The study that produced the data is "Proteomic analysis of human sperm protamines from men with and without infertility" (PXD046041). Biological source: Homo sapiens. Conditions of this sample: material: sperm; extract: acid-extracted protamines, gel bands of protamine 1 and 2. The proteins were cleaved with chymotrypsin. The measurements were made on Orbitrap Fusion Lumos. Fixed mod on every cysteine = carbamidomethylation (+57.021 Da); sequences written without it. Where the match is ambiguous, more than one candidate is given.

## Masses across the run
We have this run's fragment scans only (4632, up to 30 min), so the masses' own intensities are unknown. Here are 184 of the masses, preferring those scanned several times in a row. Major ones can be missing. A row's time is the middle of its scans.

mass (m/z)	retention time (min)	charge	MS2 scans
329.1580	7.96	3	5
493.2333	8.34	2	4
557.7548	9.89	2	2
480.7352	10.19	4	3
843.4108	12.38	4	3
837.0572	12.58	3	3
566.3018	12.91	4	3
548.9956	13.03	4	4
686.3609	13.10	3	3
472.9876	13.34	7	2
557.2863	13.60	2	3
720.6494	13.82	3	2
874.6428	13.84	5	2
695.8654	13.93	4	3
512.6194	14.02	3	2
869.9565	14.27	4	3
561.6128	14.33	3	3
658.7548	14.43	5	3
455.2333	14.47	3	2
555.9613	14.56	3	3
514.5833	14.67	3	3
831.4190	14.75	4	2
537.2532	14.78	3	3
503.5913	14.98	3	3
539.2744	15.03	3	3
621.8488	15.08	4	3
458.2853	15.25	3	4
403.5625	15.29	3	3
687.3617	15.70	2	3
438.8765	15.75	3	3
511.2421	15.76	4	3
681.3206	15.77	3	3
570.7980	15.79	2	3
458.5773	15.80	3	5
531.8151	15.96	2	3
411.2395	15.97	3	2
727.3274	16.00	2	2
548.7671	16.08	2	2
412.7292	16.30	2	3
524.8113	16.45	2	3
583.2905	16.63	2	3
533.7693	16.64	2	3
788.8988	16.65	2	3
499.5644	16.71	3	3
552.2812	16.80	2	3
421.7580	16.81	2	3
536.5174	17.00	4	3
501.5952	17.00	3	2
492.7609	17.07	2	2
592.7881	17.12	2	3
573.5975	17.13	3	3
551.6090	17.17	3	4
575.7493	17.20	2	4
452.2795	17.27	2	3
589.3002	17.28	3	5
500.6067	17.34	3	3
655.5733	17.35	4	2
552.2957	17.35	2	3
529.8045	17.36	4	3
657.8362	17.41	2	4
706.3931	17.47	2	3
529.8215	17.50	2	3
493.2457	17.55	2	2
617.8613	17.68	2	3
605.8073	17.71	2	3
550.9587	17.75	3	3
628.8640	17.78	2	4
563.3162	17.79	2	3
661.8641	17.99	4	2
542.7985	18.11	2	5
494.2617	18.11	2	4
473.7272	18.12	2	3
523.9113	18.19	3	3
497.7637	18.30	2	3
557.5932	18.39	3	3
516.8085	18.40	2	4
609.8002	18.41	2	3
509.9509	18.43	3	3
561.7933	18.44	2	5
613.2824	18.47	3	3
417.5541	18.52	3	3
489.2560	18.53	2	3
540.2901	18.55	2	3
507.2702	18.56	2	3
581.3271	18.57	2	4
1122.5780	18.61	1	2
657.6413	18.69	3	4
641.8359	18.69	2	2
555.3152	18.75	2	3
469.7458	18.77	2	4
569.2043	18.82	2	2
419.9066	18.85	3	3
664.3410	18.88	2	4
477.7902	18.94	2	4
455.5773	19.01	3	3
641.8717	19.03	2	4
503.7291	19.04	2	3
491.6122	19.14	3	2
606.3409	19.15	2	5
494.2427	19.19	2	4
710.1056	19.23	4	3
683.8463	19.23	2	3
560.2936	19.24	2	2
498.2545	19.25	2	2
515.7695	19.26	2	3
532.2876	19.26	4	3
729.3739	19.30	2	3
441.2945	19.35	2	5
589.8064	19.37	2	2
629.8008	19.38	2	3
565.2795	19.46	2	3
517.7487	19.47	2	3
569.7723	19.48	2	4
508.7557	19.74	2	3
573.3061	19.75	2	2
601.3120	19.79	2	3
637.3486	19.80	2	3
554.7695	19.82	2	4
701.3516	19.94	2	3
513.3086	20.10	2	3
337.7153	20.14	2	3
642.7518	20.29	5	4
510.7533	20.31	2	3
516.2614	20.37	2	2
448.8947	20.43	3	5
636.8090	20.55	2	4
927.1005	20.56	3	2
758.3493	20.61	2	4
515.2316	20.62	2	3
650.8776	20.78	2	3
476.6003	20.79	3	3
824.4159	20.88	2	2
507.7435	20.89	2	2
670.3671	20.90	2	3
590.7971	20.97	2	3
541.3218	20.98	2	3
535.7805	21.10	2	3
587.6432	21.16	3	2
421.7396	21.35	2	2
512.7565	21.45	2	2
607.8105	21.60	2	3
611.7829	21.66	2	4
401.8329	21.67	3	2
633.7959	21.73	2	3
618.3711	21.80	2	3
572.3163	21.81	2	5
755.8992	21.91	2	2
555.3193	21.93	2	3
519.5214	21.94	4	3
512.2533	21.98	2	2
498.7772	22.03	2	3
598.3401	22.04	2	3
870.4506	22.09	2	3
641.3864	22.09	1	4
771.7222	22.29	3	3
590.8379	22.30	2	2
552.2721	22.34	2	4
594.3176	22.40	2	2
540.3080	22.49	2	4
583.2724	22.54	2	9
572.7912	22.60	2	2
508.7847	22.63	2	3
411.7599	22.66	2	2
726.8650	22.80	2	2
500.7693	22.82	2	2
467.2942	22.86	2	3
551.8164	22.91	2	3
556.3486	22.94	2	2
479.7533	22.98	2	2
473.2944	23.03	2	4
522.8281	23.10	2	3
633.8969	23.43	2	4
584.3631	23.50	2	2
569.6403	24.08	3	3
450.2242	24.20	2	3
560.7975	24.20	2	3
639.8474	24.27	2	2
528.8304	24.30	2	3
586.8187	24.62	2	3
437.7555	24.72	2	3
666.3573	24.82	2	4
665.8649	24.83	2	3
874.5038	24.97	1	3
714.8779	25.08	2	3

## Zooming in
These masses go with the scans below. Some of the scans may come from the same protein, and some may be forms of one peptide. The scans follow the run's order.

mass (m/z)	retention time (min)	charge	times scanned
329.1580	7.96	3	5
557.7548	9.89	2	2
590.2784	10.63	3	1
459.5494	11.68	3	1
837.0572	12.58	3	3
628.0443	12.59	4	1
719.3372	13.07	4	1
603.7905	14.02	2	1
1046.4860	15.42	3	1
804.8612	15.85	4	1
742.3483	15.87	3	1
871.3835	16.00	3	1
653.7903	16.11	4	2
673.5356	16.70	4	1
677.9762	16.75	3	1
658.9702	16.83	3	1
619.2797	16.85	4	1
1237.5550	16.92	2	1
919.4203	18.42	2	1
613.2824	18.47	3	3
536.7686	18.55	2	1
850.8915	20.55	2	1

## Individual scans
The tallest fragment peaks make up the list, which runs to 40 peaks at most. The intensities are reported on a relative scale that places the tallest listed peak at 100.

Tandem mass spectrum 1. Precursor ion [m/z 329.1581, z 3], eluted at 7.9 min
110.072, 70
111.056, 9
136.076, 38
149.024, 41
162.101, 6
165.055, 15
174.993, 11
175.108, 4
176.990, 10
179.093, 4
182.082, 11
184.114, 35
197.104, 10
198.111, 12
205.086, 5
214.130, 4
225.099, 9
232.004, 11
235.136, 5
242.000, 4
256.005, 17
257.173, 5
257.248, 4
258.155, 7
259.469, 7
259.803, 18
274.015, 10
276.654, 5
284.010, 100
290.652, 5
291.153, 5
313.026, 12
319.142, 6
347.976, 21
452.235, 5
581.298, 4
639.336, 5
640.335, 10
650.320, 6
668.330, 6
Peak assignments:
182.08	y1 +Y
319.14	y2 +H
258.16	b2 +RT
198.11	b3++ +H
452.24	b4 +G
290.65	b5++ +Q
110.07	imm(H)
136.08	imm(Y)
Candidate: RTHGQSHY (confidence 95%)
Source protein: Protamine-2 (PRM2, P04554)

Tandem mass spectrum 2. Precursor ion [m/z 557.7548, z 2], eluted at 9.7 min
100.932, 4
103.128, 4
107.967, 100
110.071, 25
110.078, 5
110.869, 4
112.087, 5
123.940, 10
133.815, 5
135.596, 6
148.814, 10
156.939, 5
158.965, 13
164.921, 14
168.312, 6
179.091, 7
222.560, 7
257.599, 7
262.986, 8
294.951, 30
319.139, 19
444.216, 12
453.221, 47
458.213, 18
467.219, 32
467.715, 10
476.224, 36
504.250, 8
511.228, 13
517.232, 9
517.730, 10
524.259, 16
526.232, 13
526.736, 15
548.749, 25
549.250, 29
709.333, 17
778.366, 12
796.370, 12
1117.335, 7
Peak assignments:
319.14	y2 +HY
524.26	b4
709.33	b6 +GQ
796.37	b7 +S
467.22	b8++ +H
778.37	b7-H2O
458.21	b8-H2O++
548.75	precursor-H2O++
549.25	precursor-NH3++
110.07	imm(H)
112.09	imm(R-NH3)
Candidate: ERTHGQSHY (confidence 98%)
Source protein: Protamine-2 (PRM2, P04554)

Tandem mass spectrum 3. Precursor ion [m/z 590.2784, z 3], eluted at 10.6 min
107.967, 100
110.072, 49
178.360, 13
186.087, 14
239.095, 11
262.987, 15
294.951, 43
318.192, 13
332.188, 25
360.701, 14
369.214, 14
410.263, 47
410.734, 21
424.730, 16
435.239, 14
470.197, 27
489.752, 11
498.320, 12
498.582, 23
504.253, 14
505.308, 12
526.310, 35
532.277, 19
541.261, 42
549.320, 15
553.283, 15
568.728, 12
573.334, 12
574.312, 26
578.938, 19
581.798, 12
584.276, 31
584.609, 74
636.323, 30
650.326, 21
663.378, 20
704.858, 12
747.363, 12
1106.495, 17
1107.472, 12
Peak assignments:
470.20	y4
526.31	b4
663.38	b5 +H
332.19	b5++
360.70	b6++ +G
424.73	b7++ +Q
553.28	b9++ +EQ
581.80	b10++ +G
650.33	b11++ +H
747.36	b13++ +HG
498.32	a4
584.28	precursor-H2O+++
584.61	precursor-NH3+++
110.07	imm(H)
Candidate: RQQLHGQEQGHHGQE (confidence 99%)
Source protein: Protamine-2 (PRM2, P04554)

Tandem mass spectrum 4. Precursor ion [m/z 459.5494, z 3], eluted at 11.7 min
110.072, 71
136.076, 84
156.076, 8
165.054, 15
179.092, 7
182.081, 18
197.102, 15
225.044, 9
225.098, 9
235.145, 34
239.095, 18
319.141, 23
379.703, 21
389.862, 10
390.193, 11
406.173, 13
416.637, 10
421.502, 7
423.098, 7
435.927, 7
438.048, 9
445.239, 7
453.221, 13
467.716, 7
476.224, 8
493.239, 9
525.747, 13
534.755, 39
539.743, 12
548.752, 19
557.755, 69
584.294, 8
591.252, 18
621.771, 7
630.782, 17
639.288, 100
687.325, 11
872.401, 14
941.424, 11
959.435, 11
Peak assignments:
182.08	y1 +Y
319.14	y2 +H
406.17	y3 +S
591.25	y5 +GQ
493.24	y8++ +RTH
557.76	y9++ +E
639.29	y10++ +Y
548.75	y9-H2O++
630.78	y10-NH3++
235.15	a2
197.10	internal-SH-CO
225.10	internal-SH
110.07	imm(H)
136.08	imm(Y)
Candidate: VYERTHGQSHY (confidence 99%)
Source protein: Protamine-2 (PRM2, P04554)

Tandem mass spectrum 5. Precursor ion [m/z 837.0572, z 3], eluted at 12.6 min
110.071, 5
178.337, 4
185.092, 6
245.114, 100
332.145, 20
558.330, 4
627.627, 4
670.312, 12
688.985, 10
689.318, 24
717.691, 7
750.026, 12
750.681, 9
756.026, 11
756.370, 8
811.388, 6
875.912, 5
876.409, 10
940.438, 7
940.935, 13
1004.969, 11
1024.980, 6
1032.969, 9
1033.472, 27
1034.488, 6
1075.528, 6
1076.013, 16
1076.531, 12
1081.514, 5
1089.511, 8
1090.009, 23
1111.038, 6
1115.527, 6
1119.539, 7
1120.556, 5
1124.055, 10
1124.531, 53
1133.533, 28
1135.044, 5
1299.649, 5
Peak assignments:
245.11	y2 +PE
332.15	y3 +S
1299.65	b11
811.39	b14++ +HGQ
875.91	b15++ +E
940.44	b16++ +E
1032.97	b18++ +QG
1089.51	b19++ +L
1124.53	b20-NH3++
185.09	internal-SP
110.07	imm(H)
876.41	b15++ 13C
940.94	b16++ 13C
Candidate: RQQLHGQEQGHHGQEEQGLSPE (confidence 90%)
Source protein: Protamine-2 (PRM2, P04554)

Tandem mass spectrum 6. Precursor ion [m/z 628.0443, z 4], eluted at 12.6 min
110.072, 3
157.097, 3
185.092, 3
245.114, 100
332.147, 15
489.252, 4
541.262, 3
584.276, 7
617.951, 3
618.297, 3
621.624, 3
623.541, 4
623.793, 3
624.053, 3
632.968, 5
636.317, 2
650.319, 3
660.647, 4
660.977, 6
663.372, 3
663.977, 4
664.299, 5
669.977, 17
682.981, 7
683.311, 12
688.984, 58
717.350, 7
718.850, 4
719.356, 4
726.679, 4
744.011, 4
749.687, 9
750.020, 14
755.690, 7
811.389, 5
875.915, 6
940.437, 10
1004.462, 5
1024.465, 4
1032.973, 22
The same neutral mass as scan 5, at another charge and at about the same time. The peaks in common include scan 5's b14++, b15++, b16++, b18++, y2 and y3.
Peak assignments:
245.11	y2 +PE
332.15	y3 +S
663.37	b5
489.25	b8++ +GQE
650.32	b11++ +QGH
718.85	b12++ +H
811.39	b14++ +GQ
541.26	b14+++
875.92	b15++ +E
584.28	b15+++
940.44	b16++ +E
1004.46	b17++ +Q
669.98	b17+++
1032.97	b18++ +G
688.98	b18+++
726.68	b19+++ +L
755.69	b20+++ +S
1024.47	b18-NH3++
623.54	precursor-H2O++++
623.79	precursor-NH3++++
157.10	internal-SP-CO
185.09	internal-SP
110.07	imm(H)
719.36	b12++ 13C
Candidate: RQQLHGQEQGHHGQEEQGLSPE (confidence 99%)
Source protein: Protamine-2 (PRM2, P04554)

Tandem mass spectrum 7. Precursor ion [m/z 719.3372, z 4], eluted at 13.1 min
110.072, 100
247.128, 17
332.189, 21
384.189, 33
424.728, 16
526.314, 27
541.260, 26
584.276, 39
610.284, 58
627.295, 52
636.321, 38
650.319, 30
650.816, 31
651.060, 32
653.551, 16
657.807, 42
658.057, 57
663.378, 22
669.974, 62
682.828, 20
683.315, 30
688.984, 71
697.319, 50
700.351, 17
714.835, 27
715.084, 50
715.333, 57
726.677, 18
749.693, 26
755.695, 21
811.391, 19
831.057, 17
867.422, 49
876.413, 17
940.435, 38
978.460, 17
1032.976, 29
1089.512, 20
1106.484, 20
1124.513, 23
Against scan 5, this peptide measures about 365.17 Da heavier. Recurring here: that scan's b14++, b16++, b18++ and b19++. Moved by the same mass: that scan's y2 to 610.28 (y5 here), y3 to 697.32 (y6 here).
Peak assignments:
247.13	y2 +VE
384.19	y3 +H
610.28	y5 +PE
697.32	y6 +S
867.42	y8 +GL
1124.51	y10 +EQ
627.30	y11++ +E
1106.48	y20++
526.31	b4
663.38	b5 +H
332.19	b5++
424.73	b7++ +GQ
650.32	b11++
811.39	b14++ +HGQ
541.26	b14+++
584.28	b15+++ +E
940.44	b16++ +E
669.97	b17+++ +Q
1032.98	b18++ +G
688.98	b18+++
1089.51	b19++ +L
726.68	b19+++
755.70	b20+++ +S
831.06	b22+++ +PE
978.46	y9-NH3
714.84	precursor-H2O++++
715.08	precursor-NH3++++
110.07	imm(H)
650.82	b11++ 13C
715.33	precursor-NH3++++ 13C
Candidate: RQQLHGQEQGHHGQEEQGLSPEHVE (confidence 99%)
Source protein: Protamine-2 (PRM2, P04554)

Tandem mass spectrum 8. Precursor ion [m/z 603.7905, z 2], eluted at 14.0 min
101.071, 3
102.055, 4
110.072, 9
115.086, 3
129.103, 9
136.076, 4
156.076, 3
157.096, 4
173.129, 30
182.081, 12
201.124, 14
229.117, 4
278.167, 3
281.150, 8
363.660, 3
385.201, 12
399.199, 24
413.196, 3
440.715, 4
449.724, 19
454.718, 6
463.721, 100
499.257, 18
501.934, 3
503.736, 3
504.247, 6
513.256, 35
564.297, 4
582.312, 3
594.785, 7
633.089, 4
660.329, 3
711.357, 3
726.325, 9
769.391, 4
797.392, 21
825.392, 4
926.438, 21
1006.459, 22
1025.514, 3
Peak assignments:
182.08	y1 +Y
281.15	y2 +V
1006.46	y8
503.74	y8++
201.12	b2 +SL
660.33	b6
797.39	b7 +H
399.20	b7++
926.44	b8 +E
463.72	b8++
513.26	b9++ +V
454.72	b8-H2O++
504.25	b9-H2O++
173.13	a2
594.79	precursor-H2O++
229.12	internal-EV
102.06	imm(E)
110.07	imm(H)
136.08	imm(Y)
Candidate: SLSERSHEVY (confidence 99%)
Source protein: Protamine-2 (PRM2, P04554)

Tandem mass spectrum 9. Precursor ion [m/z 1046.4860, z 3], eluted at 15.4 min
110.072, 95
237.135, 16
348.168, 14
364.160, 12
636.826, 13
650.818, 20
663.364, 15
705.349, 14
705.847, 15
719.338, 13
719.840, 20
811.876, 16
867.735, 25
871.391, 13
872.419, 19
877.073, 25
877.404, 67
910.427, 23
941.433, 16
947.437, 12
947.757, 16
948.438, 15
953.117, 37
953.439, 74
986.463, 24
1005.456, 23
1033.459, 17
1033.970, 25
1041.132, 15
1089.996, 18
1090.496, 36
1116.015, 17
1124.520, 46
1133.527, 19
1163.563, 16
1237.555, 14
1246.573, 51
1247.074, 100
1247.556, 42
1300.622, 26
Peak assignments:
872.42	y7
663.36	b5
1163.56	b10
1300.62	b11 +H
650.82	b11++
719.34	b12++ +H
811.88	b14++ +GQ
1033.46	b18++
1090.00	b19++ +L
1133.53	b20++ +S
1246.57	b22++ +PE
941.43	y8-H2O
910.43	y16-H2O++
1124.52	b20-H2O++
1237.56	b22-H2O++
364.16	internal-PEH
110.07	imm(H)
719.84	b12++ 13C
1090.50	b19++ 13C
1247.07	b22++ 13C
Candidate: RQQLHGQEQ(deam)GHHGQEEQGLSPEHVEVY (confidence 30%); alternatively RQQ(deam)LHGQEQGHHGQEEQGLSPEHVEVY (confidence 20%); alternatively RQ(deam)QLHGQEQGHHGQEEQGLSPEHVEVY (confidence 20%); alternatively RQQLHGQ(deam)EQGHHGQEEQGLSPEHVEVY (confidence 20%)
These differ only in where the modification sits.
Source protein: Protamine-2 (PRM2, P04554)

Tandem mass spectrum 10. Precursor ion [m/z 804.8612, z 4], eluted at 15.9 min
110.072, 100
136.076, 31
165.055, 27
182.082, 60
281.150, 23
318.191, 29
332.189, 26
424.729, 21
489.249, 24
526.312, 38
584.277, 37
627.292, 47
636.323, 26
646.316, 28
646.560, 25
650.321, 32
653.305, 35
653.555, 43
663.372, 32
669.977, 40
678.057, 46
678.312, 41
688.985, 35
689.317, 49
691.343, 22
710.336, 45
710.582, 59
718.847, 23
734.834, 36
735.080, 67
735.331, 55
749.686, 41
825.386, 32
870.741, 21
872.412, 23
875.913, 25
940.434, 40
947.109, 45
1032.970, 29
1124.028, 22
Against scan 7, this peptide measures about 342.10 Da heavier. Recurring here: that scan's b5++, b7++, b11++, b15+++, b16++, b17+++, b18++ and b18+++.
Peak assignments:
182.08	y1 +Y
281.15	y2 +V
646.32	y5 +HVE
872.41	y7 +PE
526.31	b4
663.37	b5 +H
332.19	b5++
424.73	b7++ +GQ
489.25	b8++ +E
650.32	b11++ +QGH
718.85	b12++ +H
875.91	b15++ +GQE
584.28	b15+++
940.43	b16++ +E
627.29	b16+++
669.98	b17+++ +Q
1032.97	b18++ +G
688.99	b18+++
710.34	b12-NH3++
1124.03	b20-H3PO4++
691.34	internal-PEHVEV
110.07	imm(H)
136.08	imm(Y)
689.32	b18+++ 13C
Candidate: RQQLHGQEQGHHGQEEQGLS(ph)PEHVEVY (confidence 95%)
Source protein: Protamine-2 (PRM2, P04554)

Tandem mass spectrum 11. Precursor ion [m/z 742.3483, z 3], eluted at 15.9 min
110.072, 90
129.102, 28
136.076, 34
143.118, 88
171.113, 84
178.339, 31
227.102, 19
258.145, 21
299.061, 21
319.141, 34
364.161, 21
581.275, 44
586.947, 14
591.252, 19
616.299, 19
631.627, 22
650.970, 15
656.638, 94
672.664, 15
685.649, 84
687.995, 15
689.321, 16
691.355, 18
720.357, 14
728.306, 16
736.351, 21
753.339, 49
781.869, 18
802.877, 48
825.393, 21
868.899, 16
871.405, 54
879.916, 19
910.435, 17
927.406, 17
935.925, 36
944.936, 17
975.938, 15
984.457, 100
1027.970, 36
Peak assignments:
319.14	y2 +HY
591.25	y5 +GQS
728.31	y6 +H
753.34	y12++
802.88	y13++ +V
871.41	y14++ +H
935.93	y15++ +E
984.46	y16++ +P
656.64	y16+++
1027.97	y17++ +S
685.65	y17+++
171.11	b2 +GL
258.15	b3 +S
720.36	b7
910.44	b16++
927.41	y15-NH3++
975.94	y16-NH3++
944.94	b17-H2O++
143.12	a2
736.35	precursor-H2O+++
227.10	internal-PE
364.16	internal-PEH
110.07	imm(H)
136.08	imm(Y)
Candidate: GLSPEHVEVYERTHGQSHY (confidence 99%)
Source protein: Protamine-2 (PRM2, P04554)

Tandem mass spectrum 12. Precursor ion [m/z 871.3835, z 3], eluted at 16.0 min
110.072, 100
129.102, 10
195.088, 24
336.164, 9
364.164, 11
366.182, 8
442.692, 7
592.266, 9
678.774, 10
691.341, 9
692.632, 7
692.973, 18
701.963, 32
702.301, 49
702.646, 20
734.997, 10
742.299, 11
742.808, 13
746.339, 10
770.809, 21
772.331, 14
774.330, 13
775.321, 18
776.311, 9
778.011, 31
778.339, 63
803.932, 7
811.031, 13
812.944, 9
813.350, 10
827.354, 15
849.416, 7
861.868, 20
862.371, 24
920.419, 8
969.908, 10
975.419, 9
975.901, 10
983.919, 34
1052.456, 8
Peak assignments:
195.09	b2 +HG
774.33	b7
742.30	b13++
770.81	b14++ +G
827.35	b15++ +L
983.92	b18++ +SPE
1052.46	b19++ +H
861.87	b16-H2O++
746.34	a7
364.16	internal-PEH
691.34	internal-PEHVEV
110.07	imm(H)
862.37	b16-H2O++ 13C
Candidate: HGQEQGHHGQEEQ(deam)GLSPEHVEVY (confidence 30%); alternatively HGQEQGHHGQ(deam)EEQGLSPEHVEVY (confidence 30%); alternatively HGQEQ(deam)GHHGQEEQGLSPEHVEVY (confidence 10%); alternatively HGQ(deam)EQGHHGQEEQGLSPEHVEVY (confidence 10%)
These differ only in where the modification sits.
Source protein: Protamine-2 (PRM2, P04554)

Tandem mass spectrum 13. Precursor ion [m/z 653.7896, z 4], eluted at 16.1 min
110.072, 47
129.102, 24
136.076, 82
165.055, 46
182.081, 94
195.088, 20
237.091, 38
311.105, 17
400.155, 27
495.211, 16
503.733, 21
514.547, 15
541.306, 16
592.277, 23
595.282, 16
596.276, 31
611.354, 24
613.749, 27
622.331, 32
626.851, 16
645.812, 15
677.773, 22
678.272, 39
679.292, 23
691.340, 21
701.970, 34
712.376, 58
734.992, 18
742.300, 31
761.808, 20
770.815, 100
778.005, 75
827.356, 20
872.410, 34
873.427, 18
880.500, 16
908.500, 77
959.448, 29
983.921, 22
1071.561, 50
Peak assignments:
182.08	y1 +Y
872.41	y7
959.45	y8 +S
195.09	b2 +HG
613.75	b11++
678.27	b12++ +E
742.30	b13++ +Q
770.82	b14++ +G
827.36	b15++ +L
983.92	b18++ +SPE
701.97	b19+++ +H
734.99	b20+++ +V
778.01	b21+++ +E
761.81	b14-H2O++
592.28	internal-PEHVE
691.34	internal-PEHVEV
110.07	imm(H)
136.08	imm(Y)
Candidate: HGQEQ(deam)GHHGQEEQGLSPEHVEVY (confidence 35%); alternatively HGQEQGHHGQ(deam)EEQGLSPEHVEVY (confidence 30%); alternatively HGQ(deam)EQGHHGQEEQGLSPEHVEVY (confidence 25%)
These differ only in where the modification sits.
Source protein: Protamine-2 (PRM2, P04554)

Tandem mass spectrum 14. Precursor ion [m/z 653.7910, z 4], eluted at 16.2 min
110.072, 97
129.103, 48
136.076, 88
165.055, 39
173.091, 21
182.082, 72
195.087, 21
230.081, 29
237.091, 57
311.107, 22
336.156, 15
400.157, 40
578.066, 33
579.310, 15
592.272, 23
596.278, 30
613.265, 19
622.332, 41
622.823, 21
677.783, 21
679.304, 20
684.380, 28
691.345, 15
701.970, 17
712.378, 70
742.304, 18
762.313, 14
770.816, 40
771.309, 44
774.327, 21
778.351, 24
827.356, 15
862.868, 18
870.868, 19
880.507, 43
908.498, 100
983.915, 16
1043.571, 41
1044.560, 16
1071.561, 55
Peak assignments:
182.08	y1 +Y
195.09	b2 +HG
774.33	b7
613.27	b11++
677.78	b12++ +E
742.30	b13++ +Q(deam)
770.82	b14++ +G
827.36	b15++ +L
870.87	b16++ +S
983.92	b18++ +PE
701.97	b19+++ +H
762.31	b14-NH3++
592.27	internal-PEHVE
691.35	internal-PEHVEV
110.07	imm(H)
136.08	imm(Y)
Candidate: HGQEQGHHGQEEQ(deam)GLSPEHVEVY (confidence 90%); alternatively HGQEQGHHGQ(deam)EEQGLSPEHVEVY (confidence 5%)
These differ only in where the modification sits.
Source protein: Protamine-2 (PRM2, P04554)

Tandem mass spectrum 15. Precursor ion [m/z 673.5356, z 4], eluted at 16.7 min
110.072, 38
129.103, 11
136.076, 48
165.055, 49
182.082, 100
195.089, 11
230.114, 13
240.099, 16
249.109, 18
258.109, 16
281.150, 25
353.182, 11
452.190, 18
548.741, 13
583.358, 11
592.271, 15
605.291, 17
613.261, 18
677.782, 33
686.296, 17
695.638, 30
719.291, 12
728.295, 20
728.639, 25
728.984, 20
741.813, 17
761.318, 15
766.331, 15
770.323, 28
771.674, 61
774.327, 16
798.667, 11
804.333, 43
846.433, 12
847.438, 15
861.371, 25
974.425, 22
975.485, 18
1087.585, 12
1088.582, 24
Relative to scan 10, this peptide measures about 525.30 Da lighter. The peaks in common include scan 10's y1 and y2. Moved by the same mass, divided by the ion's charge: that scan's b15++ to 613.26 (b11++ here), b16++ to 677.78 (b12++ here), b18++ to 770.32 (b14++ here).
Peak assignments:
182.08	y1 +Y
281.15	y2 +V
195.09	b2 +HG
452.19	b4 +QE
774.33	b7 +QGH
548.74	b10++ +HGQ
613.26	b11++ +E
677.78	b12++ +E
741.81	b13++ +Q
770.32	b14++ +G
728.30	b19+++
761.32	b20+++ +V
804.33	b21+++ +E
861.37	b16-H3PO4++
974.43	b18-H3PO4++
230.11	internal-QE-CO
240.10	internal-QE-H2O
258.11	internal-QE
592.27	internal-PEHVE
110.07	imm(H)
136.08	imm(Y)
Candidate: HGQEQGHHGQEEQGLS(ph)PEHVEVY (confidence 90%)
Source protein: Protamine-2 (PRM2, P04554)

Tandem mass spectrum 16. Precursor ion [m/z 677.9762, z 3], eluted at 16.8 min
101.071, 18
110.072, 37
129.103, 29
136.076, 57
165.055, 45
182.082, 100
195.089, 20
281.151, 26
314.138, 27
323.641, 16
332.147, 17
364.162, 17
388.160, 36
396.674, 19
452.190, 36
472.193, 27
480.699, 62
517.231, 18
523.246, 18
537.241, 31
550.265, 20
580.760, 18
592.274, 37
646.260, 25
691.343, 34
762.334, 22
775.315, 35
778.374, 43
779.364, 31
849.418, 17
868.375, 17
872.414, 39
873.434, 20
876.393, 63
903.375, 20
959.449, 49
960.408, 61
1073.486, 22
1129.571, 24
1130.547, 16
Compared with scan 14, this peptide measures about 580.23 Da lighter. Shared peaks include that scan's y1. Moved by the same mass, divided by the ion's charge: scan 14's b13++ to 452.19 (b8++ here), b14++ to 480.70 (b9++ here), b15++ to 537.24 (b10++ here), b16++ to 580.76 (b11++ here).
Peak assignments:
182.08	y1 +Y
281.15	y2 +V
872.41	y7
959.45	y8 +S
1129.57	y10 +GL
195.09	b2 +GH
332.15	b3 +H
517.23	b5 +GQ
646.26	b6 +E
323.64	b6++
775.32	b7 +E
388.16	b7++
903.38	b8 +Q
452.19	b8++
960.41	b9 +G
480.70	b9++
1073.49	b10 +L
537.24	b10++
580.76	b11++ +S
762.33	b14++ +PEH
876.39	b16++ +VE
314.14	b3-H2O
472.19	b9-NH3++
364.16	internal-PEH
592.27	internal-PEHVE
691.34	internal-PEHVEV
101.07	imm(Q)
110.07	imm(H)
136.08	imm(Y)
Candidate: GHHGQEEQGLSPEHVEVY (confidence 99%)
Source protein: Protamine-2 (PRM2, P04554)

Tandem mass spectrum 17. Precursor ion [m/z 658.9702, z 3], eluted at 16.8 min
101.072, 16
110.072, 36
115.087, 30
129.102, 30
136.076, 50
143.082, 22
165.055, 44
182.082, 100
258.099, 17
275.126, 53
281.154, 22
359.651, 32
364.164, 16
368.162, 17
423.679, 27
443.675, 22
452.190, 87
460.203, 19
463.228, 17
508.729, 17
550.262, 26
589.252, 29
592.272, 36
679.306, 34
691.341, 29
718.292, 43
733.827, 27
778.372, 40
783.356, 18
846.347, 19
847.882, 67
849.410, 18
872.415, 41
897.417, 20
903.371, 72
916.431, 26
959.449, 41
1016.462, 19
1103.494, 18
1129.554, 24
Against scan 16, this peptide measures about 57.02 Da lighter. Shared peaks include scan 16's y1, y2, y7, y8 and y10. Shifted by that mass, divided by the ion's charge: scan 16's b3 to 275.13 (b2 here), b5 to 460.20 (b4 here), b6 to 589.25 (b5 here), b7 to 718.29 (b6 here), b7++ to 359.65 (b6++ here).
Peak assignments:
182.08	y1 +Y
281.15	y2 +V
872.42	y7
959.45	y8 +S
1129.55	y10 +GL
275.13	b2 +HH
460.20	b4 +GQ
589.25	b5 +E
718.29	b6 +E
359.65	b6++
846.35	b7 +Q
423.68	b7++
903.37	b8 +G
452.19	b8++
1016.46	b9 +L
508.73	b9++
1103.49	b10 +S
733.83	b13++ +PEH
783.36	b14++ +V
847.88	b15++ +E
897.42	b16++ +V
443.68	b8-NH3++
364.16	internal-PEH
463.23	internal-PEHV
592.27	internal-PEHVE
691.34	internal-PEHVEV
101.07	imm(Q)
110.07	imm(H)
136.08	imm(Y)
Candidate: HHGQEEQGLSPEHVEVY (confidence 99%)
Source protein: Protamine-2 (PRM2, P04554)

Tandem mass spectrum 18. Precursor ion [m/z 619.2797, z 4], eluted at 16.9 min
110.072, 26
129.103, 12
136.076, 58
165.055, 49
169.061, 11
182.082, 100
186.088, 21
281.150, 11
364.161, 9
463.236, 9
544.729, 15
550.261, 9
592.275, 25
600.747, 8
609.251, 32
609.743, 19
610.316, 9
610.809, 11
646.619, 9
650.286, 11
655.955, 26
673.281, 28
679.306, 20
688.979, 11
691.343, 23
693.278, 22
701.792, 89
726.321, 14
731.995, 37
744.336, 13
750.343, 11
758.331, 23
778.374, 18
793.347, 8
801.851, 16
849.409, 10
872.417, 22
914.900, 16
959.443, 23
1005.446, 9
Compared with scan 16, this peptide measures about 442.18 Da heavier. Recurring here: scan 16's y1, y2, y7 and y8. Moved by the same mass, divided by the ion's charge: that scan's b6++ to 544.73 (b10++ here), b7++ to 609.25 (b11++ here), b8++ to 673.28 (b12++ here), b9++ to 701.79 (b13++ here), b10++ to 758.33 (b14++ here).
Peak assignments:
182.08	y1 +Y
281.15	y2 +V
872.42	y7
959.44	y8 +S
186.09	b2 +GQ
544.73	b10++
609.25	b11++ +E
673.28	b12++ +Q
701.79	b13++ +G
758.33	b14++ +L
801.85	b15++ +S
914.90	b17++ +PE
655.96	b18+++ +H
688.98	b19+++ +V
732.00	b20+++ +E
169.06	b2-NH3
693.28	b13-NH3++
364.16	internal-PEH
592.28	internal-PEHVE
691.34	internal-PEHVEV
110.07	imm(H)
136.08	imm(Y)
Candidate: GQEQGHHGQEEQGLSPEHVEVY (confidence 99%)
Source protein: Protamine-2 (PRM2, P04554)

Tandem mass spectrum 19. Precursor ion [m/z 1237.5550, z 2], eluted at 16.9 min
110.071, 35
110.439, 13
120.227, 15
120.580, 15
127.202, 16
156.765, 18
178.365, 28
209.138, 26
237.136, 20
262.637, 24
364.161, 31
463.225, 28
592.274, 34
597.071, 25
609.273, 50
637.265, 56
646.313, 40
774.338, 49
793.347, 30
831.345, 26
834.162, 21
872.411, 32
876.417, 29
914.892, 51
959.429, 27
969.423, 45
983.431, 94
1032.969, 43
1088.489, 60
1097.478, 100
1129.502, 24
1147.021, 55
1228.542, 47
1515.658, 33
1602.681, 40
Same neutral mass as scan 18, at another charge and at about the same time. Recurring here: scan 18's b17++, y7 and y8.
Peak assignments:
646.31	y5
872.41	y7 +PE
959.43	y8 +S
637.27	b6
774.34	b7 +H
831.35	b8 +G
1515.66	b14
1602.68	b15 +S
914.89	b17++ +PE
983.43	b18++ +H
1032.97	b19++ +V
1097.48	b20++ +E
1147.02	b21++ +V
793.35	b15-NH3++
1088.49	b20-H2O++
609.27	a6
1228.54	precursor-H2O++
209.14	internal-HV-CO
237.14	internal-HV
364.16	internal-PEH
463.23	internal-PEHV
592.27	internal-PEHVE
110.07	imm(H)
Candidate: GQEQGHHGQEEQGLSPEHVEVY (confidence 90%)
Source protein: Protamine-2 (PRM2, P04554)

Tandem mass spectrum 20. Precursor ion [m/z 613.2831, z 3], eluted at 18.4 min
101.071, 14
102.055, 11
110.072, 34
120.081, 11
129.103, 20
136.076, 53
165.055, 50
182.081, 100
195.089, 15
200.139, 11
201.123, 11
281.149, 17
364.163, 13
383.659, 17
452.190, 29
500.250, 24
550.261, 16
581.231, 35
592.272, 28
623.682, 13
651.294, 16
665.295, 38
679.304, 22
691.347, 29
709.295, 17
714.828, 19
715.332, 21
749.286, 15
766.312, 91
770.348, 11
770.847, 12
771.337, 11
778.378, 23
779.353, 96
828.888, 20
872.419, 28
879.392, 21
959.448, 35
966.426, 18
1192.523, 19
Against scan 17, this peptide measures about 137.06 Da lighter. Shared peaks include scan 17's y1, y2, y7 and y8. Shifted by that mass, divided by the ion's charge: that scan's b5 to 452.19 (b4 here), b6 to 581.23 (b5 here), b7 to 709.30 (b6 here), b8 to 766.31 (b7 here), b8++ to 383.66 (b7++ here).
Peak assignments:
182.08	y1 +Y
281.15	y2 +V
872.42	y7
959.45	y8 +S
195.09	b2 +HG
452.19	b4 +QE
581.23	b5 +E
709.30	b6 +Q
766.31	b7 +G
383.66	b7++
879.39	b8 +L
966.43	b9 +S
1192.52	b11 +PE
665.30	b12++ +H
714.83	b13++ +V
779.35	b14++ +E
828.89	b15++ +V
749.29	b7-NH3
770.35	b14-H2O++
770.85	b14-NH3++
201.12	internal-LS
364.16	internal-PEH
592.27	internal-PEHVE
101.07	imm(Q)
102.06	imm(E)
110.07	imm(H)
136.08	imm(Y)
715.33	b13++ 13C
Candidate: HGQEEQGLSPEHVEVY (confidence 99%)
Source protein: Protamine-2 (PRM2, P04554)

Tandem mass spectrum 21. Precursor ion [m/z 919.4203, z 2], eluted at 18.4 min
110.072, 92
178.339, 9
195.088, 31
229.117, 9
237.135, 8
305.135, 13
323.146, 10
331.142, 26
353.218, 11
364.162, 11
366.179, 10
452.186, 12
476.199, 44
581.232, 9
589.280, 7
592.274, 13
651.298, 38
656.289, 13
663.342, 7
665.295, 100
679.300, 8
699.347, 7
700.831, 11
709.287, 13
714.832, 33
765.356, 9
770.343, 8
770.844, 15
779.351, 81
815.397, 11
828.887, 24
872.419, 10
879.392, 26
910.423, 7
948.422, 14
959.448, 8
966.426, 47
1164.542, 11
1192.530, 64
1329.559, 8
Same neutral mass as scan 20, in a different charge state and at about the same time. Shared peaks include scan 20's b9, b11, b12++, b13++, b14++, b15++, y7 and y8.
Peak assignments:
872.42	y7
959.45	y8 +S
195.09	b2 +HG
323.15	b3 +Q
452.19	b4 +E
581.23	b5 +E
709.29	b6 +Q
879.39	b8 +GL
966.43	b9 +S
1192.53	b11 +PE
665.30	b12++ +H
714.83	b13++ +V
779.35	b14++ +E
828.89	b15++ +V
305.14	b3-H2O
948.42	b9-H2O
656.29	b12-H2O++
770.34	b14-H2O++
770.84	b14-NH3++
910.42	precursor-H2O++
229.12	internal-VE
237.14	internal-HV
364.16	internal-PEH
366.18	internal-EHV
592.27	internal-PEHVE
110.07	imm(H)
Candidate: HGQEEQGLSPEHVEVY (confidence 99%)
Source protein: Protamine-2 (PRM2, P04554)

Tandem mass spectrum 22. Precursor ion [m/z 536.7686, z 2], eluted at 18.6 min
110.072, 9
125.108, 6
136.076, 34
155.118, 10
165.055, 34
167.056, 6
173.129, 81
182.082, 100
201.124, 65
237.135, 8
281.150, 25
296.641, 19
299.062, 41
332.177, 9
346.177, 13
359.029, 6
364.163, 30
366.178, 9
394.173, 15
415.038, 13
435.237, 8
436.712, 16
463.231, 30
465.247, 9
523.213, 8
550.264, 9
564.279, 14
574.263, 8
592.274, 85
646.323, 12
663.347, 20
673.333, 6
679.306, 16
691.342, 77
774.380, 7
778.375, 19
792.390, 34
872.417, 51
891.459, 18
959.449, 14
Against scan 21, the neutral mass is about 765.30 Da lighter. Shared peaks include scan 21's y7 and y8. Moved by the same mass, divided by the ion's charge: that scan's b9 to 201.12 (b2 here), b13++ to 332.18 (b6++ here).
Peak assignments:
182.08	y1 +Y
281.15	y2 +V
646.32	y5 +HVE
872.42	y7 +PE
436.71	y7++
959.45	y8 +S
201.12	b2 +LS
564.28	b5 +PEH
663.35	b6 +V
332.18	b6++
792.39	b7 +E
891.46	b8 +V
774.38	b7-H2O
173.13	a2
237.14	internal-HV
364.16	internal-PEH
366.18	internal-EHV
463.23	internal-PEHV
465.25	internal-HVEV
592.27	internal-PEHVE
691.34	internal-PEHVEV
110.07	imm(H)
136.08	imm(Y)
Candidate: LSPEHVEVY (confidence 99%)
Source protein: Protamine-2 (PRM2, P04554)

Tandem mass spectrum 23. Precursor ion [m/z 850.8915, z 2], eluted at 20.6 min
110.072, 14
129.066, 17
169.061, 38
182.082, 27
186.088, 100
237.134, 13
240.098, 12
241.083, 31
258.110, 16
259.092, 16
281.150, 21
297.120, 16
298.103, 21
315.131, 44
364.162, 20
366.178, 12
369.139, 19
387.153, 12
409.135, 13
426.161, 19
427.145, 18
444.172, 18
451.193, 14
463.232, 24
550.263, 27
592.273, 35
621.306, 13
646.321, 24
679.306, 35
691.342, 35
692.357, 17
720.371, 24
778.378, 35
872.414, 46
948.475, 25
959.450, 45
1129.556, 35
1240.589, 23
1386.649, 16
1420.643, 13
Against scan 21, the neutral mass is about 137.06 Da lighter. Shared peaks include that scan's y7 and y8. Shifted by that mass: that scan's b3 to 186.09 (b2 here), b4 to 315.13 (b3 here), b5 to 444.17 (b4 here).
Peak assignments:
182.08	y1 +Y
281.15	y2 +V
646.32	y5 +HVE
872.41	y7 +PE
959.45	y8 +S
1129.56	y10 +GL
1386.65	y12 +EQ
186.09	b2 +GQ
315.13	b3 +E
444.17	b4 +E
1420.64	b13
1240.59	y11-NH3
169.06	b2-NH3
297.12	b3-H2O
298.10	b3-NH3
426.16	b4-H2O
427.15	b4-NH3
237.13	internal-HV
240.10	internal-QE-H2O
241.08	internal-EE-H2O
258.11	internal-QE
259.09	internal-EE
364.16	internal-PEH
366.18	internal-EHV
369.14	internal-QEE-H2O
387.15	internal-QEE
451.19	internal-SPEH
463.23	internal-PEHV
592.27	internal-PEHVE
691.34	internal-PEHVEV
110.07	imm(H)
Candidate: GQEEQGLSPEHVEVY (confidence 99%)
Source protein: Protamine-2 (PRM2, P04554)

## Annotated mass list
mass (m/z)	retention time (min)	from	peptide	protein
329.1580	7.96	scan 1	RTHGQSHY	PRM2
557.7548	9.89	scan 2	ERTHGQSHY	PRM2
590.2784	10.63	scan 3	RQQLHGQEQGHHGQE	PRM2
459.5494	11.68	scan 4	VYERTHGQSHY	PRM2
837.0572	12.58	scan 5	RQQLHGQEQGHHGQEEQGLSPE	PRM2
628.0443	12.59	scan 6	RQQLHGQEQGHHGQEEQGLSPE	PRM2
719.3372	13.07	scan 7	RQQLHGQEQGHHGQEEQGLSPEHVE	PRM2
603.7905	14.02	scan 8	SLSERSHEVY	PRM2
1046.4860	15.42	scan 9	RQQLHGQEQ(deam)GHHGQEEQGLSPEHVEVY (site uncertain)	PRM2
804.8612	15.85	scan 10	RQQLHGQEQGHHGQEEQGLS(ph)PEHVEVY	PRM2
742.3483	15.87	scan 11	GLSPEHVEVYERTHGQSHY	PRM2
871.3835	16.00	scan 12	HGQEQGHHGQEEQ(deam)GLSPEHVEVY (site uncertain)	PRM2
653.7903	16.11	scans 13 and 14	HGQEQGHHGQEEQ(deam)GLSPEHVEVY (site uncertain)	PRM2
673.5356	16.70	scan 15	HGQEQGHHGQEEQGLS(ph)PEHVEVY	PRM2
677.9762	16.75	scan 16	GHHGQEEQGLSPEHVEVY	PRM2
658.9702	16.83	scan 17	HHGQEEQGLSPEHVEVY	PRM2
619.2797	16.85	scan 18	GQEQGHHGQEEQGLSPEHVEVY	PRM2
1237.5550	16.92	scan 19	GQEQGHHGQEEQGLSPEHVEVY	PRM2
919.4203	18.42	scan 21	HGQEEQGLSPEHVEVY	PRM2
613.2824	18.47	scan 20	HGQEEQGLSPEHVEVY	PRM2
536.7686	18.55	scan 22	LSPEHVEVY	PRM2
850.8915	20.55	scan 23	GQEEQGLSPEHVEVY	PRM2

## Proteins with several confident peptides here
- Scans 1, 2, 3, 4, 5, 6, 7, 8, 9, 10, 11, 12, 13, 14, 15, 16, 17, 18, 19, 20, 21, 22 and 23: 16 peptides of Protamine-2 (PRM2, P04554). These scans cover residues 8-53 of its 102 residues.